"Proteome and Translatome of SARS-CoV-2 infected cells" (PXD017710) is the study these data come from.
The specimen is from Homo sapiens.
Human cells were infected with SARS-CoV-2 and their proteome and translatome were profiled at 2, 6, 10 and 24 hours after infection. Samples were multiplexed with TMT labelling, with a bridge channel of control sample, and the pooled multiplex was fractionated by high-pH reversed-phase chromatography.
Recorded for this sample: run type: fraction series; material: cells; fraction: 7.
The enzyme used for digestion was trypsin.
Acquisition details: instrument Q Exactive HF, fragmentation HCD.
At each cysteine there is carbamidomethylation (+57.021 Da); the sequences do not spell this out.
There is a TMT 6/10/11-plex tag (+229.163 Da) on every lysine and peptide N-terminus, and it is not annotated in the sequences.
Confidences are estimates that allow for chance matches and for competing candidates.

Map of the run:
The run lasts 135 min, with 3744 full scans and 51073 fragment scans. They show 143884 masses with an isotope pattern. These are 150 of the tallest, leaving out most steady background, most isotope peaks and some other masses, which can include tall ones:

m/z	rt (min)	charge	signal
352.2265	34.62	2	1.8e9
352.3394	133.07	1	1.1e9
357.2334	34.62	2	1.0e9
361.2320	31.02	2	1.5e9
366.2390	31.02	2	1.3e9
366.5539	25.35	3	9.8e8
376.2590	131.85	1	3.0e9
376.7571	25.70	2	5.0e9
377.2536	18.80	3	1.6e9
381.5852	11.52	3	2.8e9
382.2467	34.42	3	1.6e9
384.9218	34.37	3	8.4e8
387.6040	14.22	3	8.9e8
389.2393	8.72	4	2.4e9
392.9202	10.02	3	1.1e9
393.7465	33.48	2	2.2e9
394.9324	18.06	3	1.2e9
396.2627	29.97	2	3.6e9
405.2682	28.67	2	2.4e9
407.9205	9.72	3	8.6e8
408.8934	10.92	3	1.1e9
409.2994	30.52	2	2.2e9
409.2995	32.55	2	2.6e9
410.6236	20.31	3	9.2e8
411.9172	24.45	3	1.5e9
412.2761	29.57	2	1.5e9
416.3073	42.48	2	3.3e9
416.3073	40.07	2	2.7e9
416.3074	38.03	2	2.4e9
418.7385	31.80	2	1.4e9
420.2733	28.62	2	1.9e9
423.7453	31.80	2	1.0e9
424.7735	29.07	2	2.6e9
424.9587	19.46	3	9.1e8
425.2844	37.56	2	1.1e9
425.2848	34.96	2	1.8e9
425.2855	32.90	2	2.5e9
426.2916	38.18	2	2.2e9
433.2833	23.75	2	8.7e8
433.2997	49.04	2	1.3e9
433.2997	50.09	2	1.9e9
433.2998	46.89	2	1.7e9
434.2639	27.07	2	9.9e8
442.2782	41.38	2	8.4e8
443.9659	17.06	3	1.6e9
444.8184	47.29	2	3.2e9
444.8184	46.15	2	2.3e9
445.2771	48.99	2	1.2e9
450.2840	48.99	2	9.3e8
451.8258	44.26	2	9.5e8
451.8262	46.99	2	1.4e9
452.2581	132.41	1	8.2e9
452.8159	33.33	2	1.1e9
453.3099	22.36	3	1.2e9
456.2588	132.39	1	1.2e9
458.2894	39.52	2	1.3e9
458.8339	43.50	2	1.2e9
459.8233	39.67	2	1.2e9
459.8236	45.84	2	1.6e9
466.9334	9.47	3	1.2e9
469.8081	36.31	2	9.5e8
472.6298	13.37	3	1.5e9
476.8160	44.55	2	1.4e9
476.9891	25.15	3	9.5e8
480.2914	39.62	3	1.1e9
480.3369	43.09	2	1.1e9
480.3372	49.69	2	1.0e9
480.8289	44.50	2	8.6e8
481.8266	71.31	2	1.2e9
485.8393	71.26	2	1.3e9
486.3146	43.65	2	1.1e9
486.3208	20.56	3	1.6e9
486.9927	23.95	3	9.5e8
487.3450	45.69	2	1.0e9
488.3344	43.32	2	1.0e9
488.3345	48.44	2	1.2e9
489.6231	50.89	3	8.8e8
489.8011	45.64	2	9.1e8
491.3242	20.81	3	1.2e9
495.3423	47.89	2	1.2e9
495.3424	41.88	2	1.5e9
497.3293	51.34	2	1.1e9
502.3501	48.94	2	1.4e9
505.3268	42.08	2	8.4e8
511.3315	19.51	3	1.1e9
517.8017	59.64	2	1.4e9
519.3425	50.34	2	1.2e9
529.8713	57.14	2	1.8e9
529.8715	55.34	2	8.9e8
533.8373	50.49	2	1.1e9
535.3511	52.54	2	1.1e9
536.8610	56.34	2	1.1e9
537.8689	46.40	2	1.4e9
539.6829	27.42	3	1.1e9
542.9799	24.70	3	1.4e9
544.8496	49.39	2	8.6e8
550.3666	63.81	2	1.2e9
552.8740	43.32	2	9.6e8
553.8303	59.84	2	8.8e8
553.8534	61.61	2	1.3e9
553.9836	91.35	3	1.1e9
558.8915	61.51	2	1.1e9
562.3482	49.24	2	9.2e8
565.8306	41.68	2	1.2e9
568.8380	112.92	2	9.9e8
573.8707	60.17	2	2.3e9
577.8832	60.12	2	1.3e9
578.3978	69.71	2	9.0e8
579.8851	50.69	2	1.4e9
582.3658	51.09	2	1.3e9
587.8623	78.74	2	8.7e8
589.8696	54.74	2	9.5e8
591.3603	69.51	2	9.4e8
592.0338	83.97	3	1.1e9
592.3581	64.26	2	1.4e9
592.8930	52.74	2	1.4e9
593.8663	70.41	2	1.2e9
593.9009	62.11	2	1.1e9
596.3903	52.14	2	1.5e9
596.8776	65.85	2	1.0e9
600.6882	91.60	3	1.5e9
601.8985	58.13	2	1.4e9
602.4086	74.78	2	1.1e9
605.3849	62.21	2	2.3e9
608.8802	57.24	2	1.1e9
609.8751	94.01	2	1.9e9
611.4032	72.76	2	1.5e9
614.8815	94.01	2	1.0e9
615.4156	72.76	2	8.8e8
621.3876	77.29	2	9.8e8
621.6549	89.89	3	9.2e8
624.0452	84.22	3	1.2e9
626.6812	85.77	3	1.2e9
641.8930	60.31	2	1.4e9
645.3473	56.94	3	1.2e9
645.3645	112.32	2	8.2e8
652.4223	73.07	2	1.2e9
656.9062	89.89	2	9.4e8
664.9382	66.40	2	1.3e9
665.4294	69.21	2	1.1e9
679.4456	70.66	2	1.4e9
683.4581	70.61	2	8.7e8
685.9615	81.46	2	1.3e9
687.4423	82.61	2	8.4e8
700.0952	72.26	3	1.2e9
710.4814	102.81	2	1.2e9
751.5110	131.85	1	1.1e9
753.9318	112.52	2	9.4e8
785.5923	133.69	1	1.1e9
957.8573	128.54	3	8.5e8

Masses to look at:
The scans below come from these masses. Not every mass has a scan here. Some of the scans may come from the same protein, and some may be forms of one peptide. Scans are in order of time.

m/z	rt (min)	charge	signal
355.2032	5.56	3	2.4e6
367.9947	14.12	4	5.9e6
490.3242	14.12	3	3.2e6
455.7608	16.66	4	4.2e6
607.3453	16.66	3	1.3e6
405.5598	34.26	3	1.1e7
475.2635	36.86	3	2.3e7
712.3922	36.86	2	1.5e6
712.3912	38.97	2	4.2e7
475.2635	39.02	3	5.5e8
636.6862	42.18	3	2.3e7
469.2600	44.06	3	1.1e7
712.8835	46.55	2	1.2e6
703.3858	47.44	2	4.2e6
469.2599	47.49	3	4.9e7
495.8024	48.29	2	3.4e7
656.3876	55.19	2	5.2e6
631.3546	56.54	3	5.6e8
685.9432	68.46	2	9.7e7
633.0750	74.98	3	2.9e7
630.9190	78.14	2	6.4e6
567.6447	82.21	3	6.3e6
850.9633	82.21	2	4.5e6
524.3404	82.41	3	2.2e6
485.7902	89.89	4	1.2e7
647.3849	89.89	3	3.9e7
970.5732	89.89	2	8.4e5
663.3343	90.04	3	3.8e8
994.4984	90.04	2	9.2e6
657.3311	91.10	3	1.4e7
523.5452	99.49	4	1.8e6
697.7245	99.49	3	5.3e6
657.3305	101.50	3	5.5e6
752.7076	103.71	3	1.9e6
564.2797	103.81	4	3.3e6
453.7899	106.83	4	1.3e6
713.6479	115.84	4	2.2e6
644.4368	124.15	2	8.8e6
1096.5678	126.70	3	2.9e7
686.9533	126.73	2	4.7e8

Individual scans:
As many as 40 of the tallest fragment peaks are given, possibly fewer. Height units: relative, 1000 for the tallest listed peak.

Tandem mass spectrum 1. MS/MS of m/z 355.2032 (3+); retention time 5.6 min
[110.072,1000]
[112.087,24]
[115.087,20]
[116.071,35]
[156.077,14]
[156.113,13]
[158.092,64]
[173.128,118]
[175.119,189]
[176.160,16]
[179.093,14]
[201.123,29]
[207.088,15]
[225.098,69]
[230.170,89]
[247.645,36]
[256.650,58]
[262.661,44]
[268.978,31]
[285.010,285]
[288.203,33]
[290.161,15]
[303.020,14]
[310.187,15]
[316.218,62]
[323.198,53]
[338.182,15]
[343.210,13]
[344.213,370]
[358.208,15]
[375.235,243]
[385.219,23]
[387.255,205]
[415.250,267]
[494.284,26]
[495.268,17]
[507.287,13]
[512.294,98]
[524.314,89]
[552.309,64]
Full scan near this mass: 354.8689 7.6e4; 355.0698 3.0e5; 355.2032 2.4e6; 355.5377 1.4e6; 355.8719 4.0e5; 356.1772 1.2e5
Best candidate: NAHHSIR
Certainty: very strong, 99%
Annotation: [(175.119, "y1"), (288.203, "y2"), (375.235, "y3"), (512.294, "y4"), (256.650, "y4++"), (344.213, "b1"), (415.250, "b2"), (552.309, "b3"), (158.092, "y1-NH3"), (358.208, "y3-NH3"), (494.284, "y4-H2O"), (495.268, "y4-NH3"), (247.645, "y4-H2O++"), (316.218, "a1"), (387.255, "a2"), (524.314, "a3"), (173.128, "internal SI-CO"), (201.123, "internal SI"), (207.088, "internal HS-H2O"), (225.098, "internal HS"), (338.182, "internal HSI"), (110.072, "Imm-H"), (112.087, "Imm-R-NH3"), (230.170, "whole tag")]

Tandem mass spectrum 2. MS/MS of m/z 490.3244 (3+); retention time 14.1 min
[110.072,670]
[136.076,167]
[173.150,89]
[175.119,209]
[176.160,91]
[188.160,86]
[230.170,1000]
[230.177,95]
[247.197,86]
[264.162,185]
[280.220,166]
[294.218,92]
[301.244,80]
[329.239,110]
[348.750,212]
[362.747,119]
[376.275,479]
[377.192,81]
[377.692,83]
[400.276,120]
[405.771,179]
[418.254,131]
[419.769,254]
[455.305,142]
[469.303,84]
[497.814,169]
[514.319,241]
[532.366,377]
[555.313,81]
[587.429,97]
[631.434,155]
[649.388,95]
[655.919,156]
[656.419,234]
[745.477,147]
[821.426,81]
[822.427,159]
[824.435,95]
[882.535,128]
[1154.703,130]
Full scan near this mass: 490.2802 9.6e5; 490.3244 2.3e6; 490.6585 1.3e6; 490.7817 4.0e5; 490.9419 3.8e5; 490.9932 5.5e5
Best candidate: KHNVGVK
Certainty: very strong, 99%
Annotation: [(376.275, "y1"), (532.366, "y3"), (631.434, "y4"), (745.477, "y5"), (882.535, "y6"), (587.429, "b1"), (294.218, "b1++"), (362.747, "b2++"), (419.769, "b3++"), (469.303, "b4++"), (497.814, "b5++"), (110.072, "Imm-H"), (230.170, "whole tag")]

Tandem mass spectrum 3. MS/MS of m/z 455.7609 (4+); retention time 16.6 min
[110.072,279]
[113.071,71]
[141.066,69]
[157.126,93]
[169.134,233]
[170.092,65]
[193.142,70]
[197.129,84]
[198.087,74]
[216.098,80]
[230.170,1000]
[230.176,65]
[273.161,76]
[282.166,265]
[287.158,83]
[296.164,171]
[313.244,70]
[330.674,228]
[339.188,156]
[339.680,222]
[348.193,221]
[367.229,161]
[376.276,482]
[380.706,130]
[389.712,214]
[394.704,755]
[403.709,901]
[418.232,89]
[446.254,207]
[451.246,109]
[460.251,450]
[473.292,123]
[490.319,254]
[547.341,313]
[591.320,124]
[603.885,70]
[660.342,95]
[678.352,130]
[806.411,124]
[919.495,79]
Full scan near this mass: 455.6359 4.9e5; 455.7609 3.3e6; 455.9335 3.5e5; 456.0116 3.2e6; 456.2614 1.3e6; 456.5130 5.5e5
Best candidate: HSHSQLPVGTGNK
Certainty: very strong, 99%
Annotation: [(376.276, "y1"), (490.319, "y2"), (547.341, "y3"), (367.229, "b1"), (591.320, "b3"), (296.164, "b3++"), (678.352, "b4"), (339.680, "b4++"), (806.411, "b5"), (403.709, "b5++"), (919.495, "b6"), (460.251, "b6++"), (473.292, "y2-NH3"), (287.158, "b3-H2O++"), (660.342, "b4-H2O"), (330.674, "b4-H2O++"), (394.704, "b5-H2O++"), (451.246, "b6-H2O++"), (169.134, "internal PV-CO"), (197.129, "internal PV"), (198.087, "internal SQ-H2O"), (216.098, "internal SQ"), (110.072, "Imm-H"), (230.170, "whole tag")]

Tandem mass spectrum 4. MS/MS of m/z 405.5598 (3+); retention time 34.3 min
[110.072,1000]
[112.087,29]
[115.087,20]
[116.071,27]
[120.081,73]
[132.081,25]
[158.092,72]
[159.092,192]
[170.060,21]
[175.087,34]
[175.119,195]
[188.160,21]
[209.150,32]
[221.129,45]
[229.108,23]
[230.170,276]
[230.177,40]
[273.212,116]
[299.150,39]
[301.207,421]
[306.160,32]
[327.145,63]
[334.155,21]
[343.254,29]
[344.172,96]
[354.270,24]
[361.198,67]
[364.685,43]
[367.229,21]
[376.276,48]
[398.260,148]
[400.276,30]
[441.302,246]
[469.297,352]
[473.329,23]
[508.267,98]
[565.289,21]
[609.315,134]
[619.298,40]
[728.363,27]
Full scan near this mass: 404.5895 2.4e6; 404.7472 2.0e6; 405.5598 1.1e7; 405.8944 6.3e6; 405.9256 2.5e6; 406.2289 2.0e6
Best candidate: APAHTFWR
Certainty: very strong, 99%
Annotation: [(175.119, "y1"), (361.198, "y2"), (508.267, "y3"), (609.315, "y4"), (301.207, "b1"), (398.260, "b2"), (469.297, "b3"), (158.092, "y1-NH3"), (344.172, "y2-NH3"), (728.363, "y5-H2O"), (364.685, "y5-H2O++"), (273.212, "a1"), (441.302, "a3"), (306.160, "internal FW-CO"), (334.155, "internal FW"), (110.072, "Imm-H"), (112.087, "Imm-R-NH3"), (120.081, "Imm-F"), (159.092, "Imm-W"), (230.170, "whole tag")]

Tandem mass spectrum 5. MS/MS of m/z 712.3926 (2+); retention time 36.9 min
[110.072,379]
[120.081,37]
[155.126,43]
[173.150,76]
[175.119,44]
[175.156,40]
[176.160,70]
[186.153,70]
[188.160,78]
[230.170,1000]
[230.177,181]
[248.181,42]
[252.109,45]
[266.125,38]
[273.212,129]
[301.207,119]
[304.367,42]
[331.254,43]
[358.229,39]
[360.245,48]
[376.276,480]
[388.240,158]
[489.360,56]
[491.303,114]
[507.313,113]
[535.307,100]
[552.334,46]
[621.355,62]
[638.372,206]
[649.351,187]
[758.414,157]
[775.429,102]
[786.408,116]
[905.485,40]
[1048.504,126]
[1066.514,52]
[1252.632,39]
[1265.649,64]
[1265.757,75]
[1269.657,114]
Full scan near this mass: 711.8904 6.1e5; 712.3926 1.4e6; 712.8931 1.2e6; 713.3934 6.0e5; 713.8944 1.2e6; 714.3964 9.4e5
Best candidate: ASFNHFDK
Certainty: very strong, 99%
Annotation: [(376.276, "y1"), (491.303, "y2"), (638.372, "y3"), (775.429, "y4"), (301.207, "b1"), (388.240, "b2"), (535.307, "b3"), (649.351, "b4"), (786.408, "b5"), (1048.504, "b7"), (273.212, "a1"), (360.245, "a2"), (507.313, "a3"), (621.355, "a4"), (758.414, "a5"), (252.109, "internal NH"), (110.072, "Imm-H"), (120.081, "Imm-F"), (230.170, "whole tag")]

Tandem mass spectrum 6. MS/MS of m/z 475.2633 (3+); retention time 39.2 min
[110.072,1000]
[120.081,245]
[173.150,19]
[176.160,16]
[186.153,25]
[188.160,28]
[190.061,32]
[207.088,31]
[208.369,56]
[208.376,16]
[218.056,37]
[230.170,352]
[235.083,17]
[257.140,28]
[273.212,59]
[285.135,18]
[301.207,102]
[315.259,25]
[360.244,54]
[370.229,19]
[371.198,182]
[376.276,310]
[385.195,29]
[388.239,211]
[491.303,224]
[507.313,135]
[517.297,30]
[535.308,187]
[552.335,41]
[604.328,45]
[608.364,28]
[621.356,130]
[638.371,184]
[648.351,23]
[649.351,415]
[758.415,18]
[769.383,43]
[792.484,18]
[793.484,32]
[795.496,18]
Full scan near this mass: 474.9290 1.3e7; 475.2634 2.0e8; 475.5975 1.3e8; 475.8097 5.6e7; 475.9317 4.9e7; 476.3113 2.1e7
The same neutral mass as scan 5, in a different charge state, but 2 min later. The peaks in common include scan 5's b1, b2, b3, b4, y1, y2 and y3.
Best candidate: ASFNHFDK
Certainty: very strong, 99%
Annotation: [(376.276, "y1"), (491.303, "y2"), (638.371, "y3"), (301.207, "b1"), (388.239, "b2"), (535.308, "b3"), (649.351, "b4"), (370.229, "b2-H2O"), (517.297, "b3-H2O"), (769.383, "b5-NH3"), (385.195, "b5-NH3++"), (273.212, "a1"), (360.244, "a2"), (507.313, "a3"), (621.356, "a4"), (257.140, "internal HF-CO"), (285.135, "internal HF"), (110.072, "Imm-H"), (120.081, "Imm-F"), (230.170, "whole tag")]

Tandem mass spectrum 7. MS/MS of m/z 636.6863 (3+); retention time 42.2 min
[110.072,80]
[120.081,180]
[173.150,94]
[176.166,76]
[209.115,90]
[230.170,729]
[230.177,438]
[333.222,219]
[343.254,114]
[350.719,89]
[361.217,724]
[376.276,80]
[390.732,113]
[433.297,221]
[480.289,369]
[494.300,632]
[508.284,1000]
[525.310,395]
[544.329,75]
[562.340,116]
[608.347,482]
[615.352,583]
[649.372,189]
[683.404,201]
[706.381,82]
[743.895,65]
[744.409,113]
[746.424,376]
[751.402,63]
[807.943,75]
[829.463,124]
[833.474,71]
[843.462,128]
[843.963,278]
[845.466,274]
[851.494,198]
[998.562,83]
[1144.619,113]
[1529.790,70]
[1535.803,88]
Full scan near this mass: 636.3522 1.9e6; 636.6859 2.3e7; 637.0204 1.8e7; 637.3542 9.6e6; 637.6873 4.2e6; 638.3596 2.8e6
Best candidate: LSNRPAFM(+15.99)PSEGK
Certainty: weak, 60%
Close rivals: ISNRPAFM(+15.99)PSEGK (very weak, 35%)
These differ only by I and L, which have the same mass.
Annotation, taking the likeliest candidate: [(376.276, "y1"), (433.297, "y2"), (562.340, "y3"), (649.372, "y4"), (746.424, "y5"), (343.254, "b1"), (544.329, "b3"), (350.719, "b4++"), (829.463, "y6-CH4SO"), (683.404, "b4-NH3"), (390.732, "b5-NH3++"), (851.494, "b6-NH3"), (998.562, "b7-NH3"), (1144.619, "b8-H2O"), (615.352, "prec-CH4SO+++"), (120.081, "Imm-F"), (230.170, "whole tag")]

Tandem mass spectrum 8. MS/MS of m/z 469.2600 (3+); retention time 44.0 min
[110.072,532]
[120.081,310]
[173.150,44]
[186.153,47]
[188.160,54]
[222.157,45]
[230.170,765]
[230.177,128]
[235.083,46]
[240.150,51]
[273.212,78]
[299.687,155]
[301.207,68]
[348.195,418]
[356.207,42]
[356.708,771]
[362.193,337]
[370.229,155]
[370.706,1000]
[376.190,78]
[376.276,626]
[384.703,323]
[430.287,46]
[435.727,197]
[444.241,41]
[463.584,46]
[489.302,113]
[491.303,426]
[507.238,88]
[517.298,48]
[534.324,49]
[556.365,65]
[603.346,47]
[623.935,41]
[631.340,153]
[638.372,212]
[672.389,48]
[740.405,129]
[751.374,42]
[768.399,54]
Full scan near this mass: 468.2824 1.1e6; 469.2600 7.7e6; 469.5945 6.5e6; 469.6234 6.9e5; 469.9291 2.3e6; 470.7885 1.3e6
Compared with scan 6, the neutral mass is about 18.01 Da lighter. Shared peaks include scan 6's b1, y1, y2 and y3. Moved by the same mass: scan 6's b2 to 370.229, b3 to 517.298, b4 to 631.340.
Best candidate: AS(-18.01)FNHFDK
Certainty: strong, 90%
Annotation: [(376.276, "y1"), (491.303, "y2"), (638.372, "y3"), (301.207, "b1"), (370.229, "b2"), (517.298, "b3"), (631.340, "b4"), (768.399, "b5"), (384.703, "b5++"), (751.374, "b5-NH3"), (376.190, "b5-NH3++"), (507.238, "b7-NH3++"), (273.212, "a1"), (489.302, "a3"), (603.346, "a4"), (740.405, "a5"), (463.584, "prec-NH3+++"), (110.072, "Imm-H"), (120.081, "Imm-F"), (230.170, "whole tag")]

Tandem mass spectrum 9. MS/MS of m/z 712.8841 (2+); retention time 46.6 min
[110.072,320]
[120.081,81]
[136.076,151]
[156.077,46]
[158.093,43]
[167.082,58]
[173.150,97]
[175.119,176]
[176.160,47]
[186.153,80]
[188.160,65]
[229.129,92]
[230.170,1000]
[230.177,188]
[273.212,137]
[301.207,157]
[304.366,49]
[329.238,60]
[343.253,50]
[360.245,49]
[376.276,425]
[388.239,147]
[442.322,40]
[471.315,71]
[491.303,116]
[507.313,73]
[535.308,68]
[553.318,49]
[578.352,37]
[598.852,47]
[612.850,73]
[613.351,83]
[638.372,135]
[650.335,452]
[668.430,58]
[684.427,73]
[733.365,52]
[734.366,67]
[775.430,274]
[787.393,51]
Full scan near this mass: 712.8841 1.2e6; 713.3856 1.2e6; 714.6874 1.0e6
Against scan 5, this peptide measures about 0.98 Da heavier. Shared peaks include scan 5's b1, b2, b3, y1, y2, y3 and y4. Shifted by that mass: scan 5's b4 to 650.335, b5 to 787.393.
Best candidate: ASFN(+0.98)HFDK
Certainty: very strong, 99%
Annotation: [(376.276, "y1"), (491.303, "y2"), (638.372, "y3"), (775.430, "y4"), (301.207, "b1"), (388.239, "b2"), (535.308, "b3"), (650.335, "b4"), (787.393, "b5"), (273.212, "a1"), (360.245, "a2"), (507.313, "a3"), (110.072, "Imm-H"), (120.081, "Imm-F"), (230.170, "whole tag")]

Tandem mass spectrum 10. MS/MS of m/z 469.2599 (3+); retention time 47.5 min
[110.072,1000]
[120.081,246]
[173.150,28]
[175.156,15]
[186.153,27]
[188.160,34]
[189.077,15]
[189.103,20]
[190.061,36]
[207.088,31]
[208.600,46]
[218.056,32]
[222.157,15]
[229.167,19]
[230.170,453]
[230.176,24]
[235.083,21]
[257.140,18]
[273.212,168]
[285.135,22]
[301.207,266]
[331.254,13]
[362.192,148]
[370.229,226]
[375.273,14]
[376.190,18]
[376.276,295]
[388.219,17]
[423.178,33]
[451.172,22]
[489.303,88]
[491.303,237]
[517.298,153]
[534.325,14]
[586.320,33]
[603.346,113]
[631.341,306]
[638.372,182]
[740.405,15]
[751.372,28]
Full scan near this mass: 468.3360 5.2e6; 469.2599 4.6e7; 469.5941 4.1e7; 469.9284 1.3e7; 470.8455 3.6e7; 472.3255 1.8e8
Same precursor as scan 8, but 3 min later. Recurring here: scan 8's b1, b2, b3, b4, y1, y2 and y3.
Best candidate: AS(-18.01)FNHFDK
Certainty: strong, 90%
Annotation: [(376.276, "y1"), (491.303, "y2"), (638.372, "y3"), (388.219, "y4++"), (301.207, "b1"), (370.229, "b2"), (517.298, "b3"), (631.341, "b4"), (751.372, "b5-NH3"), (376.190, "b5-NH3++"), (273.212, "a1"), (489.303, "a3"), (603.346, "a4"), (257.140, "internal HF-CO"), (285.135, "internal HF"), (110.072, "Imm-H"), (120.081, "Imm-F"), (230.170, "whole tag")]

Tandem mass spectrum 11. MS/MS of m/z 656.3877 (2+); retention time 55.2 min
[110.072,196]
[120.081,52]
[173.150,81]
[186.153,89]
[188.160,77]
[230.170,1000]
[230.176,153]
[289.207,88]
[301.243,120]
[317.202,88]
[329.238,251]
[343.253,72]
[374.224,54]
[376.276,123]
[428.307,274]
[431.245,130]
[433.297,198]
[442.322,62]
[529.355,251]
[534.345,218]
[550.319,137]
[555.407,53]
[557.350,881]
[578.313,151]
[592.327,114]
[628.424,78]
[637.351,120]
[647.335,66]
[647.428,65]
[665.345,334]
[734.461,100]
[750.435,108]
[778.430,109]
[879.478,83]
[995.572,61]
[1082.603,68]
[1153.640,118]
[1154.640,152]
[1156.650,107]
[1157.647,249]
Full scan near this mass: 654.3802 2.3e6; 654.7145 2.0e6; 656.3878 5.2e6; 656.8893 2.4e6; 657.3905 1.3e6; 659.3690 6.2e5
Best candidate: SGGFSITGK
Certainty: very strong, 99%
Annotation: [(376.276, "y1"), (433.297, "y2"), (534.345, "y3"), (647.428, "y4"), (734.461, "y5"), (995.572, "y8"), (317.202, "b1"), (374.224, "b2"), (431.245, "b3"), (578.313, "b4"), (665.345, "b5"), (778.430, "b6"), (879.478, "b7"), (647.335, "b5-H2O"), (289.207, "a1"), (550.319, "a4"), (637.351, "a5"), (750.435, "a6"), (120.081, "Imm-F"), (230.170, "whole tag")]

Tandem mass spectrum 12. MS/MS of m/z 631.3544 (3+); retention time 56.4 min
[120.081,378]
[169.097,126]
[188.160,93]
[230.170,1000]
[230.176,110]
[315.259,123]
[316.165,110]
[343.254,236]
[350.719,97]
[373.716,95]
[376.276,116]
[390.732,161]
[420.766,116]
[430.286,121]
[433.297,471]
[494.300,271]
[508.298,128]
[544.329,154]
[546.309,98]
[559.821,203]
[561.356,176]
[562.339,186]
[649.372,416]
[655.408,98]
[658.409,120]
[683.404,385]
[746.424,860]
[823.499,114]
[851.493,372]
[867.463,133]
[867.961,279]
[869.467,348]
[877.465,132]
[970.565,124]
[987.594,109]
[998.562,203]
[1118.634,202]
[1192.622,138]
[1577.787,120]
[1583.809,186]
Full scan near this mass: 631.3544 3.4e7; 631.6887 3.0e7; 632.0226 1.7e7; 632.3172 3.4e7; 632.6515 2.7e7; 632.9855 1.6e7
Best candidate: LSNRPAFMPSEGK
Certainty: weak, 60%
Close rivals: ISNRPAFMPSEGK (very weak, 35%)
These differ only by I and L, which have the same mass.
Annotation, taking the likeliest candidate: [(376.276, "y1"), (433.297, "y2"), (562.339, "y3"), (649.372, "y4"), (746.424, "y5"), (373.716, "y5++"), (877.465, "y6"), (1192.622, "y9"), (343.254, "b1"), (430.286, "b2"), (544.329, "b3"), (350.719, "b4++"), (508.298, "b7++"), (683.404, "b4-NH3"), (390.732, "b5-NH3++"), (851.493, "b6-NH3"), (998.562, "b7-NH3"), (315.259, "a1"), (169.097, "internal PA"), (316.165, "internal PAF"), (120.081, "Imm-F"), (230.170, "whole tag")]

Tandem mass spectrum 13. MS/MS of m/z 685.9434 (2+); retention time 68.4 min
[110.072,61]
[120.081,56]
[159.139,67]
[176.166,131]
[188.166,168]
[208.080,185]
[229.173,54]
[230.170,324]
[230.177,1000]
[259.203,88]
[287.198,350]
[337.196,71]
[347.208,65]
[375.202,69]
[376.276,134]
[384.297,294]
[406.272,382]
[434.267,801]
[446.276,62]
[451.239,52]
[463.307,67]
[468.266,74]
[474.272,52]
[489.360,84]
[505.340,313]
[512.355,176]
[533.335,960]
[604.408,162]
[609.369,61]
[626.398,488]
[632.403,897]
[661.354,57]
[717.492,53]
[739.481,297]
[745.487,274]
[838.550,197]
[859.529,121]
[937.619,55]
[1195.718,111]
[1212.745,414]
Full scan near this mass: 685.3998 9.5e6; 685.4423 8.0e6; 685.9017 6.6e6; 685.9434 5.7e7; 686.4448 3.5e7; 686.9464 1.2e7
Best candidate: unidentified

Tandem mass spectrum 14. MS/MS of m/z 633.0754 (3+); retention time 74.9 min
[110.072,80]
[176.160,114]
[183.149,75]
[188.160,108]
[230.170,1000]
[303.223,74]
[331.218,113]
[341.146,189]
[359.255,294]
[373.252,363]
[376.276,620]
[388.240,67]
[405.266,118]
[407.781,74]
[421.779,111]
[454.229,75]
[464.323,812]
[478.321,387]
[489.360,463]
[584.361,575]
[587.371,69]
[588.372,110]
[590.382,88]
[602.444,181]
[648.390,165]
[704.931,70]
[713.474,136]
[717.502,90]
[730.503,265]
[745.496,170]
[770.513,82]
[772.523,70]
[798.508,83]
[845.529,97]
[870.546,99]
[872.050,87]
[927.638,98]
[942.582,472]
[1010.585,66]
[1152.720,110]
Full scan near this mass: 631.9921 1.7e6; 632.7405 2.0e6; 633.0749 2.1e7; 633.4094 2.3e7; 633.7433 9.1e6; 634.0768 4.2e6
Best candidate: TGKPIPDQLLK
Certainty: very strong, 99%
Annotation: [(376.276, "y1"), (489.360, "y2"), (602.444, "y3"), (730.503, "y4"), (845.529, "y5"), (942.582, "y6"), (1152.720, "y8"), (331.218, "b1"), (388.240, "b2"), (745.496, "b3"), (373.252, "b3++"), (421.779, "b4++"), (478.321, "b5++"), (584.361, "b7++"), (648.390, "b8++"), (704.931, "b9++"), (713.474, "y4-NH3"), (303.223, "a1"), (717.502, "a3"), (341.146, "internal PDQ"), (454.229, "internal IPDQ"), (230.170, "whole tag")]

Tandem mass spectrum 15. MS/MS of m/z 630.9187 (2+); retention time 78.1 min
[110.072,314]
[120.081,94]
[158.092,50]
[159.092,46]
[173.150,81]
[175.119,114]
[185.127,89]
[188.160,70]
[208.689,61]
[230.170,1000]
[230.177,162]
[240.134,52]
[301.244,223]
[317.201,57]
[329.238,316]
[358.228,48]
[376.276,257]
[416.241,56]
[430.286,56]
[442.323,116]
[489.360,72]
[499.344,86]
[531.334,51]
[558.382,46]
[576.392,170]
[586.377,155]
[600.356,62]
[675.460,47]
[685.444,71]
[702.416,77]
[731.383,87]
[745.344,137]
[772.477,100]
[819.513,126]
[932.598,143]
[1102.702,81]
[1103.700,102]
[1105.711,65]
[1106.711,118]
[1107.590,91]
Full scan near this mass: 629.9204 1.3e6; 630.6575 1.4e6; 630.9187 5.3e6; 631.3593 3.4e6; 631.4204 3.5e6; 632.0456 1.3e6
Best candidate: VLGSVSLK
Certainty: very strong, 99%
Annotation: [(376.276, "y1"), (489.360, "y2"), (576.392, "y3"), (675.460, "y4"), (819.513, "y6"), (932.598, "y7"), (329.238, "b1"), (442.323, "b2"), (499.344, "b3"), (586.377, "b4"), (685.444, "b5"), (772.477, "b6"), (558.382, "y3-H2O"), (301.244, "a1"), (230.170, "whole tag")]

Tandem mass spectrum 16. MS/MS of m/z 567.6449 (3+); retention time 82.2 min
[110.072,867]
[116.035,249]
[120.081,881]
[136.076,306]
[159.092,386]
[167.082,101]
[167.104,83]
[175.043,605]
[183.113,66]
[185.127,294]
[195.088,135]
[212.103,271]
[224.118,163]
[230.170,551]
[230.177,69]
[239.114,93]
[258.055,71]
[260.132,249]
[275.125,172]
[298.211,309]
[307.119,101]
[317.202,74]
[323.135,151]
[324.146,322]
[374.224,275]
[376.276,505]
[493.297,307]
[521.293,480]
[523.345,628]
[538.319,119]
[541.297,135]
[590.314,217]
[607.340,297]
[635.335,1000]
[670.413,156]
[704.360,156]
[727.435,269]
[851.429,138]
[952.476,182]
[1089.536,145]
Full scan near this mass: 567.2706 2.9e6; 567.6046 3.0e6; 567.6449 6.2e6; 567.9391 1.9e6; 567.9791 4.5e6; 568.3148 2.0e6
Best candidate: SGFNPNQGFFK
Certainty: very strong, 99%
Annotation: [(376.276, "y1"), (523.345, "y2"), (670.413, "y3"), (727.435, "y4"), (317.202, "b1"), (374.224, "b2"), (521.293, "b3"), (635.335, "b4"), (493.297, "a3"), (607.340, "a4"), (120.081, "Imm-F"), (230.170, "whole tag")]

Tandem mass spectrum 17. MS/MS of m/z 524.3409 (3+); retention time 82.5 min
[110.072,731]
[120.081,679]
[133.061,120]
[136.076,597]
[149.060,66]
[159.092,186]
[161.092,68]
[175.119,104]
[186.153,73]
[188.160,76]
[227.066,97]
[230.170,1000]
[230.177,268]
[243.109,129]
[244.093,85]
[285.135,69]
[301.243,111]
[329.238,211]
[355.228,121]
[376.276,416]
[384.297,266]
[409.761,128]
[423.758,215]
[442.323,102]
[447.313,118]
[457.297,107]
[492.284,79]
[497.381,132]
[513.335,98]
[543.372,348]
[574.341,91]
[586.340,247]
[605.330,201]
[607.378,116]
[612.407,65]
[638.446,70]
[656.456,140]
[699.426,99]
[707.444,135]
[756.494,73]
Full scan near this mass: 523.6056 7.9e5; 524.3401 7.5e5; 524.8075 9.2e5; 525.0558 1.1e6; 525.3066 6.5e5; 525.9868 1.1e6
Best candidate: VQEIVGALRK
Certainty: very strong, 98%
Annotation: [(376.276, "y1"), (329.238, "b1"), (457.297, "b2"), (586.340, "b3"), (699.426, "b4"), (756.494, "y5-NH3"), (301.243, "a1"), (230.170, "whole tag")]

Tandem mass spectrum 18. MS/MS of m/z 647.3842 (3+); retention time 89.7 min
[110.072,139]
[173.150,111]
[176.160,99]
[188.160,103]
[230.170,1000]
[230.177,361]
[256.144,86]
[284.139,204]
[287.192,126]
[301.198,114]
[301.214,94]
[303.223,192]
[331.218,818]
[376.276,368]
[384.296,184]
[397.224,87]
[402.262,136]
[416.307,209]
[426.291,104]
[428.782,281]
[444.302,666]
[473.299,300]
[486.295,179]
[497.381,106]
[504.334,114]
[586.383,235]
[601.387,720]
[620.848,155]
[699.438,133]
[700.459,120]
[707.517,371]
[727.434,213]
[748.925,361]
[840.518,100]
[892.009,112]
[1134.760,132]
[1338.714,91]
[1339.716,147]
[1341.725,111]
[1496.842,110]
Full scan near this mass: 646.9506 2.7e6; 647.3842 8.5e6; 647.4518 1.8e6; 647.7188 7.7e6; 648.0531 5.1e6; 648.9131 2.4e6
Best candidate: TIPWLEDRVPQK
Certainty: very strong, 99%
Annotation: [(376.276, "y1"), (504.334, "y2"), (601.387, "y3"), (301.198, "y3++"), (700.459, "y4"), (428.782, "y5++"), (486.295, "y6++"), (1496.842, "y10"), (748.925, "y10++"), (331.218, "b1"), (444.302, "b2"), (727.434, "b4"), (840.518, "b5"), (620.848, "b8++"), (426.291, "b2-H2O"), (303.223, "a1"), (416.307, "a2"), (699.438, "a4"), (256.144, "internal PW-CO"), (284.139, "internal PW"), (397.224, "internal IPW"), (230.170, "whole tag")]

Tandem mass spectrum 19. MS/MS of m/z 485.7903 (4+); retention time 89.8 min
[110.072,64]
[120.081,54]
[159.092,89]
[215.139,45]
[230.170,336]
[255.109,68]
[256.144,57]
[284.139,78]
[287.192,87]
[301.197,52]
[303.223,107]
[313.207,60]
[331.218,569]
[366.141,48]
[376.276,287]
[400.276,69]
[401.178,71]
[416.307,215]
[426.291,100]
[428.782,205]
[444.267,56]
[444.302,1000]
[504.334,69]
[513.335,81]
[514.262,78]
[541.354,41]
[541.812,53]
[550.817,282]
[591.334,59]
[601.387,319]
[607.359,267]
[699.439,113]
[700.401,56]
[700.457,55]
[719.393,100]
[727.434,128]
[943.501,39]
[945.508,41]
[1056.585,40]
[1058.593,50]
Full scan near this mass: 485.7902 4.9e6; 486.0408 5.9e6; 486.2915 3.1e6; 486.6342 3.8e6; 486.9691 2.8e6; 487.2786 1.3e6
The same neutral mass as scan 18, in a different charge state and at about the same time. The peaks in common include that scan's b2, b4, y1, y2, y3, y3++, y4 and y5++.
Best candidate: TIPWLEDRVPQK
Certainty: very strong, 99%
Annotation: [(376.276, "y1"), (504.334, "y2"), (601.387, "y3"), (301.197, "y3++"), (700.457, "y4"), (428.782, "y5++"), (550.817, "y7++"), (607.359, "y8++"), (700.401, "y9++"), (331.218, "b1"), (444.302, "b2"), (541.354, "b3"), (727.434, "b4"), (541.812, "y7-H2O++"), (426.291, "b2-H2O"), (303.223, "a1"), (416.307, "a2"), (699.439, "a4"), (256.144, "internal PW-CO"), (284.139, "internal PW"), (401.178, "internal EDR"), (514.262, "internal LEDR"), (159.092, "Imm-W"), (230.170, "whole tag")]

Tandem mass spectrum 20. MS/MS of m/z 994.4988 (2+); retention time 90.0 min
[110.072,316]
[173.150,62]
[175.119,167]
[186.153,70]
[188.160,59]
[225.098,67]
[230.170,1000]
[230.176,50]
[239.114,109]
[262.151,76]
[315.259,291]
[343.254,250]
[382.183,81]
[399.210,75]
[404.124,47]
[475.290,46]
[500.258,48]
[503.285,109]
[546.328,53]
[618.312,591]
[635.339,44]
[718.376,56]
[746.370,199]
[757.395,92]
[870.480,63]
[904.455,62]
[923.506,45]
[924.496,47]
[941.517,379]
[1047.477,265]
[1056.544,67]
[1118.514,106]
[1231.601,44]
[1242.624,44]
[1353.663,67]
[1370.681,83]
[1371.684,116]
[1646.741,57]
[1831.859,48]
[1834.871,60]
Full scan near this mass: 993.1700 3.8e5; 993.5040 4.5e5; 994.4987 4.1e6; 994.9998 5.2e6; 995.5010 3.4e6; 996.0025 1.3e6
Best candidate: ICDQWDALGSLTHSR
Certainty: very strong, 99%
Annotation: [(175.119, "y1"), (262.151, "y2"), (399.210, "y3"), (500.258, "y4"), (757.395, "y7"), (870.480, "y8"), (941.517, "y9"), (1056.544, "y10"), (1242.624, "y11"), (1370.681, "y12"), (343.254, "b1"), (503.285, "b2"), (618.312, "b3"), (746.370, "b4"), (1047.477, "b6"), (1118.514, "b7"), (1231.601, "b8"), (382.183, "y3-NH3"), (923.506, "y9-H2O"), (924.496, "y9-NH3"), (1353.663, "y12-NH3"), (315.259, "a1"), (475.290, "a2"), (718.376, "a4"), (225.098, "internal HS"), (239.114, "internal TH"), (404.124, "internal CDQ"), (110.072, "Imm-H"), (230.170, "whole tag"), (1371.684, "y12 isotope")]

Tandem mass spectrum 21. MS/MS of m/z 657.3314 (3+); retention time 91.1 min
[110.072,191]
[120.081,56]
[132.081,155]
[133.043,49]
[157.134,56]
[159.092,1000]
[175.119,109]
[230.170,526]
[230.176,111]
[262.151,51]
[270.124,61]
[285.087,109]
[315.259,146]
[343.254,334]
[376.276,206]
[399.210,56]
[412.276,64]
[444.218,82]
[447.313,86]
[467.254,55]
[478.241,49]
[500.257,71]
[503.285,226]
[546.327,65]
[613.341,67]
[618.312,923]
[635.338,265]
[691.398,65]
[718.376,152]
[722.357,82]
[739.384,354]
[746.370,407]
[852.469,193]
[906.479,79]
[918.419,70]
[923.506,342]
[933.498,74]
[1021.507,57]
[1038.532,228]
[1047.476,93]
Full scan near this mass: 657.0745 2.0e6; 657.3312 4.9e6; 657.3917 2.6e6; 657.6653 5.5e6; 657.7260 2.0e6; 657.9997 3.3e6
Relative to scan 20, this peptide measures about 18.01 Da lighter. Recurring here: that scan's b2, b3, b4, b6, y1, y2, y3 and y4. Moved by the same mass: scan 20's y7 to 739.384, y8 to 852.469, y9 to 923.506, y10 to 1038.532.
Best candidate: ICDQWDALGS(-18.01)LTHSR
Certainty: strong, 90%
Annotation: [(175.119, "y1"), (262.151, "y2"), (399.210, "y3"), (500.257, "y4"), (613.341, "y5"), (739.384, "y7"), (852.469, "y8"), (923.506, "y9"), (1038.532, "y10"), (343.254, "b1"), (503.285, "b2"), (618.312, "b3"), (746.370, "b4"), (1047.476, "b6"), (722.357, "y7-NH3"), (906.479, "y9-NH3"), (1021.507, "y10-NH3"), (315.259, "a1"), (718.376, "a4"), (110.072, "Imm-H"), (133.043, "Imm-C(cam)"), (159.092, "Imm-W"), (230.170, "whole tag")]

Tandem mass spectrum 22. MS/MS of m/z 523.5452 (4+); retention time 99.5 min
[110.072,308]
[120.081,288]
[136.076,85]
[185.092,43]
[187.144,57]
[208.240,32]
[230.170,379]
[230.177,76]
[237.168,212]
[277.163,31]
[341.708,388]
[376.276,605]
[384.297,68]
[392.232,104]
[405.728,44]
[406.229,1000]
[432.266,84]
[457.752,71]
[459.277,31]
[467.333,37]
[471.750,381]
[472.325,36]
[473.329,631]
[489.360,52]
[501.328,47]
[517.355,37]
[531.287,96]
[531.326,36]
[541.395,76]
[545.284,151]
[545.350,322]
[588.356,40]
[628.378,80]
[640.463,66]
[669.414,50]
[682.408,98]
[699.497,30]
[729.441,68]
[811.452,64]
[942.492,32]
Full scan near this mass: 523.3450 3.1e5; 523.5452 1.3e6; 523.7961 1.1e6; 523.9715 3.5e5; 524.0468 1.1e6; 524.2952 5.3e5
Best candidate: TTIHEMFLSTLDPK
Certainty: very strong, 99%
Annotation: [(376.276, "y1"), (473.329, "y2"), (237.168, "y2++"), (588.356, "y3"), (432.266, "b2"), (545.350, "b3"), (682.408, "b4"), (341.708, "b4++"), (811.452, "b5"), (406.229, "b5++"), (942.492, "b6"), (471.750, "b6++"), (545.284, "b7++"), (517.355, "a3"), (110.072, "Imm-H"), (120.081, "Imm-F"), (230.170, "whole tag")]

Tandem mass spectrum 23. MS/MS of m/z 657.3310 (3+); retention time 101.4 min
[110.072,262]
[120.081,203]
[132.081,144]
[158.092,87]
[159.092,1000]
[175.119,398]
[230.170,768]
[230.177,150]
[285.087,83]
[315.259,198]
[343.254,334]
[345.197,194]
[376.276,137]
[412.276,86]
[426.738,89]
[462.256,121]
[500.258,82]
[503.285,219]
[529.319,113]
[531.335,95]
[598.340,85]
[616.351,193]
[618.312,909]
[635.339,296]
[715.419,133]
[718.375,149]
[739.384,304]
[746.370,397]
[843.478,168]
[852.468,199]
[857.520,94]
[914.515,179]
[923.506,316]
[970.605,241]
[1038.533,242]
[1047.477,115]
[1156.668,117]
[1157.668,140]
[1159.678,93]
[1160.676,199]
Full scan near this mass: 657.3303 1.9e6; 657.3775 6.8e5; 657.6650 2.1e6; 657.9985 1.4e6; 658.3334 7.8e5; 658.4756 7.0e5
The same precursor as scan 21, but 10 min later. The peaks in common include scan 21's b4, b6, y1, y4, y7, y8, y9 and y10.
Best candidate: ICDQWDALGS(-18.01)LTHSR
Certainty: strong, 85%
Annotation: [(175.119, "y1"), (500.258, "y4"), (739.384, "y7"), (852.468, "y8"), (426.738, "y8++"), (923.506, "y9"), (462.256, "y9++"), (1038.533, "y10"), (343.254, "b1"), (503.285, "b2"), (618.312, "b3"), (746.370, "b4"), (1047.477, "b6"), (158.092, "y1-NH3"), (315.259, "a1"), (718.375, "a4"), (110.072, "Imm-H"), (159.092, "Imm-W"), (230.170, "whole tag")]

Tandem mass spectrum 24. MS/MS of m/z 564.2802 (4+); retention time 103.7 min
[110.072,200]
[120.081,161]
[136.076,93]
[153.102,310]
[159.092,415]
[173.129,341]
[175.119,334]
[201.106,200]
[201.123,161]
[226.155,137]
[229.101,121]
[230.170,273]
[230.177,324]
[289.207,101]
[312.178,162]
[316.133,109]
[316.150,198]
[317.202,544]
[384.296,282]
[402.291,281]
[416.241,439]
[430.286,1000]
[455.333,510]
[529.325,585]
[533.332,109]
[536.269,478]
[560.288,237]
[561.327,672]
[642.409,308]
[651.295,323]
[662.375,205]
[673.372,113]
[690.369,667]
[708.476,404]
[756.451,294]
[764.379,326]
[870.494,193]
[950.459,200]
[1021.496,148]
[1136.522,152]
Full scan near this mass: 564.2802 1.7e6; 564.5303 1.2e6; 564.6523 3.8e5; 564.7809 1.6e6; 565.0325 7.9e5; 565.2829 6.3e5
Best candidate: SIMEPMSLDAWLDSHHR
Certainty: very strong, 99%
Annotation: [(175.119, "y1"), (312.178, "y2"), (536.269, "y4"), (651.295, "y5"), (764.379, "y6"), (950.459, "y7"), (1021.496, "y8"), (1136.522, "y9"), (317.202, "b1"), (430.286, "b2"), (561.327, "b3"), (690.369, "b4"), (289.207, "a1"), (402.291, "a2"), (533.332, "a3"), (662.375, "a4"), (173.129, "internal SL-CO"), (201.106, "internal PM-CO"), (201.123, "internal SL"), (229.101, "internal PM"), (316.133, "internal PMS"), (316.150, "internal SLD"), (110.072, "Imm-H"), (159.092, "Imm-W"), (230.170, "whole tag")]

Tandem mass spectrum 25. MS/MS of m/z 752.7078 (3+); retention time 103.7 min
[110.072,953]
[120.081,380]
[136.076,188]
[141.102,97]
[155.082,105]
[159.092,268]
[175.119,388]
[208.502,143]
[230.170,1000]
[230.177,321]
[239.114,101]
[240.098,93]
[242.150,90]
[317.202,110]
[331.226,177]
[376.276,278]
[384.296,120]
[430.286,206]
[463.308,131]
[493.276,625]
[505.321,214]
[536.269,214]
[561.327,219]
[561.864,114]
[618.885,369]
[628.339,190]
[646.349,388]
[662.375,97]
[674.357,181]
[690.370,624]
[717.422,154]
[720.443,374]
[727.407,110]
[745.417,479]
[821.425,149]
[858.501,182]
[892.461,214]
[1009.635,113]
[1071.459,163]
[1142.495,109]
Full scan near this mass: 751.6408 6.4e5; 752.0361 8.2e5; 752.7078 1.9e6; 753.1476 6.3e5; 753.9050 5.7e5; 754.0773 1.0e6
Best candidate: SIMEPMSLDAWLDSHHR with an M+2 precursor
Certainty: moderate, 75%
Annotation: [(175.119, "y1"), (536.269, "y4"), (317.202, "b1"), (430.286, "b2"), (561.327, "b3"), (690.370, "b4"), (662.375, "a4"), (110.072, "Imm-H"), (159.092, "Imm-W"), (230.170, "whole tag")]

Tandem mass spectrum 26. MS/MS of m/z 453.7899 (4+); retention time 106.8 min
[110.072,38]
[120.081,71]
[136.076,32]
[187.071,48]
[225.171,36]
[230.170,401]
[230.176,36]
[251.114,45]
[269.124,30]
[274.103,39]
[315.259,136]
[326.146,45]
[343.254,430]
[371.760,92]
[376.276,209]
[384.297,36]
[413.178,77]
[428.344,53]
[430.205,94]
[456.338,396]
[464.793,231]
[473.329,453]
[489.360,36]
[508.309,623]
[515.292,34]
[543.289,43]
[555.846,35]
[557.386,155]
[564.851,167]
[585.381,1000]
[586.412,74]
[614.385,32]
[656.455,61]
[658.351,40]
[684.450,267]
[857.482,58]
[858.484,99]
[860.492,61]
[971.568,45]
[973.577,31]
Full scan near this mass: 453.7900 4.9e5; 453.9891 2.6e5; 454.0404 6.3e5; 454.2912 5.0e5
Best candidate: LLEVLSGERLPK
Certainty: weak, 50%
Close rivals: LLEVISGERLPK (weak, 50%)
These differ only by I and L, which have the same mass.
Annotation, taking the likeliest candidate: [(376.276, "y1"), (473.329, "y2"), (586.412, "y3"), (371.760, "y4++"), (464.793, "y6++"), (508.309, "y7++"), (564.851, "y8++"), (614.385, "y9++"), (343.254, "b1"), (456.338, "b2"), (585.381, "b3"), (684.450, "b4"), (555.846, "y8-H2O++"), (315.259, "a1"), (428.344, "a2"), (557.386, "a3"), (656.455, "a4"), (187.071, "internal GE"), (274.103, "internal SGE"), (430.205, "internal SGER"), (230.170, "whole tag")]

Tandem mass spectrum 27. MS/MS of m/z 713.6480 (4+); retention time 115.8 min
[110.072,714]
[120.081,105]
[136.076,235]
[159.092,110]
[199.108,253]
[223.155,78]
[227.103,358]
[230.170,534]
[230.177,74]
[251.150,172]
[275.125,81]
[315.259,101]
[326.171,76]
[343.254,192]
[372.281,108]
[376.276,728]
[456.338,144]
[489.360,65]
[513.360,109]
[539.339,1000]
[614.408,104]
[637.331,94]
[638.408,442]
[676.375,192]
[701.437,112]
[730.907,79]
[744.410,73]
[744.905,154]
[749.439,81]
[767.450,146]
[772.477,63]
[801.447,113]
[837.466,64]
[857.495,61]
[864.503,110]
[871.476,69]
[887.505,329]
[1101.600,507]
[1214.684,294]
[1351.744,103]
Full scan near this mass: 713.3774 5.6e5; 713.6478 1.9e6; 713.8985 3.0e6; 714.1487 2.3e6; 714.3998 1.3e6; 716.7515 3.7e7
Best candidate: LLGTSADVDIHHLASLDPEVYK
Certainty: very strong, 99%
Annotation: [(376.276, "y1"), (539.339, "y2"), (638.408, "y3"), (767.450, "y4"), (864.503, "y5"), (343.254, "b1"), (456.338, "b2"), (513.360, "b3"), (614.408, "b4"), (701.437, "b5"), (772.477, "b6"), (887.505, "b7"), (1101.600, "b9"), (1214.684, "b10"), (1351.744, "b11"), (676.375, "b11++"), (744.905, "b12++"), (801.447, "b13++"), (749.439, "y4-H2O"), (871.476, "b15-H2O++"), (315.259, "a1"), (199.108, "internal PE-CO"), (223.155, "internal IH-CO"), (227.103, "internal PE"), (251.150, "internal IH"), (275.125, "internal HH"), (326.171, "internal LDP"), (110.072, "Imm-H"), (136.076, "Imm-Y"), (230.170, "whole tag")]

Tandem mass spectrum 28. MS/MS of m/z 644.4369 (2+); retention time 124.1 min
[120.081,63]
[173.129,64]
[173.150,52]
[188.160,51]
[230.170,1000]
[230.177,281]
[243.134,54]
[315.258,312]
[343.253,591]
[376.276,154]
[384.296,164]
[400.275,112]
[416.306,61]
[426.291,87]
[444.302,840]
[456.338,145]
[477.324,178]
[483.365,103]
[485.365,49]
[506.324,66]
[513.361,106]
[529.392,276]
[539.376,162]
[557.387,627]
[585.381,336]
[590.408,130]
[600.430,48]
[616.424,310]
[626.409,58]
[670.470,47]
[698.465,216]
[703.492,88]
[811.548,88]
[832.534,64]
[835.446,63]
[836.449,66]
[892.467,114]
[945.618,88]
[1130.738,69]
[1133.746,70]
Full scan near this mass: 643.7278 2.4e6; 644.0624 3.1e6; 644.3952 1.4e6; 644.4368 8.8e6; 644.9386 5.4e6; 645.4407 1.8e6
Best candidate: LLELLTK
Certainty: strong, 90%
Close rivals: ILEIITK (very weak, 5%)
These differ only by I and L, which have the same mass.
Annotation, taking the likeliest candidate: [(376.276, "y1"), (477.324, "y2"), (590.408, "y3"), (703.492, "y4"), (832.534, "y5"), (945.618, "y6"), (343.253, "b1"), (456.338, "b2"), (585.381, "b3"), (698.465, "b4"), (811.548, "b5"), (315.258, "a1"), (557.387, "a3"), (670.470, "a4"), (243.134, "internal LE"), (230.170, "whole tag")]

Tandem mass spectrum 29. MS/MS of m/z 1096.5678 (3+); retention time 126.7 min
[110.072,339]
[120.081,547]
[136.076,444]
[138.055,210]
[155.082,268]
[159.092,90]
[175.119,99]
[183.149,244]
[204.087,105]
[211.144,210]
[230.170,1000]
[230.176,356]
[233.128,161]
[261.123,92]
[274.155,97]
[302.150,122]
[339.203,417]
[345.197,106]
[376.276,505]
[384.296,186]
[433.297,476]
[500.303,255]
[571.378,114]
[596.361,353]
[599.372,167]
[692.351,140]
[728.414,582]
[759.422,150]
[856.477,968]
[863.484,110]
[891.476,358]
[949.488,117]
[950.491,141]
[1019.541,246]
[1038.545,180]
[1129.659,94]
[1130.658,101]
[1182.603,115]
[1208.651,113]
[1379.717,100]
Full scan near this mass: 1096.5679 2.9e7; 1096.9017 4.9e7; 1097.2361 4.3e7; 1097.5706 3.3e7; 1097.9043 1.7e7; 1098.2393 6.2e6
Best candidate: VGNVEYFGLGNSPGFPLQYYPYYGK
Certainty: very strong, 99%
Annotation: [(376.276, "y1"), (433.297, "y2"), (596.361, "y3"), (759.422, "y4"), (856.477, "y5"), (1019.541, "y6"), (1182.603, "y7"), (500.303, "b3"), (599.372, "b4"), (728.414, "b5"), (891.476, "b6"), (1038.545, "b7"), (1208.651, "b9"), (1379.717, "b11"), (571.378, "a4"), (863.484, "a6"), (155.082, "internal PG"), (183.149, "internal PL-CO"), (211.144, "internal PL"), (233.128, "internal YP-CO"), (261.123, "internal YP"), (302.150, "internal PGF"), (339.203, "internal PLQ"), (120.081, "Imm-F"), (136.076, "Imm-Y"), (230.170, "whole tag")]

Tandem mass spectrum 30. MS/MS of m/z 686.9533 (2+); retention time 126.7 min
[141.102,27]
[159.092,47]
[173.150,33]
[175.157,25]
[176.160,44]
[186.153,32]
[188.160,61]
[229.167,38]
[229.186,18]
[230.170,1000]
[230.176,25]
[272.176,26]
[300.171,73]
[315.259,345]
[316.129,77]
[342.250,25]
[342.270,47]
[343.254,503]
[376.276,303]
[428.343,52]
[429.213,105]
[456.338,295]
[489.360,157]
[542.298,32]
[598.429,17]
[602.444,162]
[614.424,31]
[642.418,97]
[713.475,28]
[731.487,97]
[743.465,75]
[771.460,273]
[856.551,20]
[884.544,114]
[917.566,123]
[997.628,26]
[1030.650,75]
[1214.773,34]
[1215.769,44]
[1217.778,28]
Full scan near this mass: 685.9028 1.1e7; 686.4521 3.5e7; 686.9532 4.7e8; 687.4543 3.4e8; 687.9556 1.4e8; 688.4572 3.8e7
Best candidate: IIWELIK
Certainty: very strong, 99%
Annotation: [(376.276, "y1"), (489.360, "y2"), (602.444, "y3"), (731.487, "y4"), (917.566, "y5"), (1030.650, "y6"), (343.254, "b1"), (456.338, "b2"), (642.418, "b3"), (771.460, "b4"), (884.544, "b5"), (997.628, "b6"), (713.475, "y4-H2O"), (315.259, "a1"), (428.343, "a2"), (614.424, "a3"), (743.465, "a4"), (856.551, "a5"), (272.176, "internal IW-CO"), (300.171, "internal IW"), (316.129, "internal WE"), (429.213, "internal IWE"), (542.298, "internal IWEL"), (159.092, "Imm-W"), (230.170, "whole tag")]

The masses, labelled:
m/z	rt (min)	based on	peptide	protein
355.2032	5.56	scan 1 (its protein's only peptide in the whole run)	NAHHSIR	INTS7 (rests on one peptide)
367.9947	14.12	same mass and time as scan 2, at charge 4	KHNVGVK	IDH1
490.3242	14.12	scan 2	KHNVGVK	IDH1
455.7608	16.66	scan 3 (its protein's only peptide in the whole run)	HSHSQLPVGTGNK	CCNT1 (rests on one peptide)
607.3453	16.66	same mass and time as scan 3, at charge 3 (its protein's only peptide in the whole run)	HSHSQLPVGTGNK	CCNT1 (rests on one peptide)
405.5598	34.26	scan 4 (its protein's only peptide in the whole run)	APAHTFWR	CBLC (rests on one peptide)
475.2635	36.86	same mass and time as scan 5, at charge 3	ASFNHFDK	ACTN4
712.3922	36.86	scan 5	ASFNHFDK	ACTN4
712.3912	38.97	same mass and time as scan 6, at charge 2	ASFNHFDK	ACTN4
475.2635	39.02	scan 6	ASFNHFDK	ACTN4
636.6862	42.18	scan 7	LSNRPAFM(+15.99)PSEGK (I or L uncertain)	ACTN4 (or a close relative)
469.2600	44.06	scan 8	AS(-18.01)FNHFDK	ACTN4
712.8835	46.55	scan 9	ASFN(+0.98)HFDK	ACTN4
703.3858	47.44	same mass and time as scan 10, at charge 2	AS(-18.01)FNHFDK	ACTN4
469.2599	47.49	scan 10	AS(-18.01)FNHFDK	ACTN4
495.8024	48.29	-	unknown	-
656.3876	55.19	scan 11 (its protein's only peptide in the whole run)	SGGFSITGK	LMBRD2 (rests on one peptide)
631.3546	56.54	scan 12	LSNRPAFMPSEGK (I or L uncertain)	ACTN4 (or a close relative)
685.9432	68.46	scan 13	unknown	-
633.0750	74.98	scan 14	TGKPIPDQLLK	HAAO
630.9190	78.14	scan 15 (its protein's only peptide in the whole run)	VLGSVSLK	PEX3 (rests on one peptide)
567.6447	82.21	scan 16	SGFNPNQGFFK	UBE3C
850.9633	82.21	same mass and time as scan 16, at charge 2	SGFNPNQGFFK	UBE3C
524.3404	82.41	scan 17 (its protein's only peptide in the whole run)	VQEIVGALRK	NT5C3B (rests on one peptide)
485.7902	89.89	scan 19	TIPWLEDRVPQK	ACTN4
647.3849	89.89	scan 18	TIPWLEDRVPQK	ACTN4
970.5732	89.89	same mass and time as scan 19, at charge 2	TIPWLEDRVPQK	ACTN4
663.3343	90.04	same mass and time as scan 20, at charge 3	ICDQWDALGSLTHSR	ACTN4
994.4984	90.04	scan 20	ICDQWDALGSLTHSR	ACTN4
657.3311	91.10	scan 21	ICDQWDALGS(-18.01)LTHSR	ACTN4
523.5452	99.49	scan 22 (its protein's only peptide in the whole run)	TTIHEMFLSTLDPK	ACOT9 (rests on one peptide)
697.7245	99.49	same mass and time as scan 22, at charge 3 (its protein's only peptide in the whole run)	TTIHEMFLSTLDPK	ACOT9 (rests on one peptide)
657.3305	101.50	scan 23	ICDQWDALGS(-18.01)LTHSR	ACTN4
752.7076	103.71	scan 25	SIMEPMSLDAWLDSHHR with an M+2 precursor (uncertain)	HAAO, if the peptide is right
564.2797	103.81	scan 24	SIMEPMSLDAWLDSHHR	HAAO
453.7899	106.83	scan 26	LLEVLSGERLPK (I or L uncertain)	ACTN4 (or a close relative)
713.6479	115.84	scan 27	LLGTSADVDIHHLASLDPEVYK	UBE3C
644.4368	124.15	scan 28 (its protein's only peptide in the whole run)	LLELLTK	MYD88 (or a close relative) (rests on one peptide)
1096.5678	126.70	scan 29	VGNVEYFGLGNSPGFPLQYYPYYGK	ATP1B1
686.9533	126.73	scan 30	IIWELIK	IDH1

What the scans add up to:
- Scans 2 and 30: 2 peptides of Isocitrate dehydrogenase [NADP] cytoplasmic (IDH1, O75874). These scans cover residues 21-27 and 66-72 of its 414 residues.
- Scans 5, 6, 7, 8, 9, 10, 12, 18, 19, 20, 21, 23 and 26: 5 peptides of Alpha-actinin-4 (ACTN4, O43707). These scans cover residues 87-98, 312-323, 366-378, 498-512 and 772-779 of its 911 residues. 2 of the peptides could also come from a close relative.
- Scans 14 and 24: 2 peptides of 3-hydroxyanthranilate 3,4-dioxygenase (HAAO, P46952). These scans cover residues 156-166 and 176-192 of its 286 residues. Scan 25 may belong here too.
- Scans 16 and 27: 2 peptides of Ubiquitin-protein ligase E3C (UBE3C, Q15386). These scans cover residues 783-793 and 847-868 of its 1083 residues.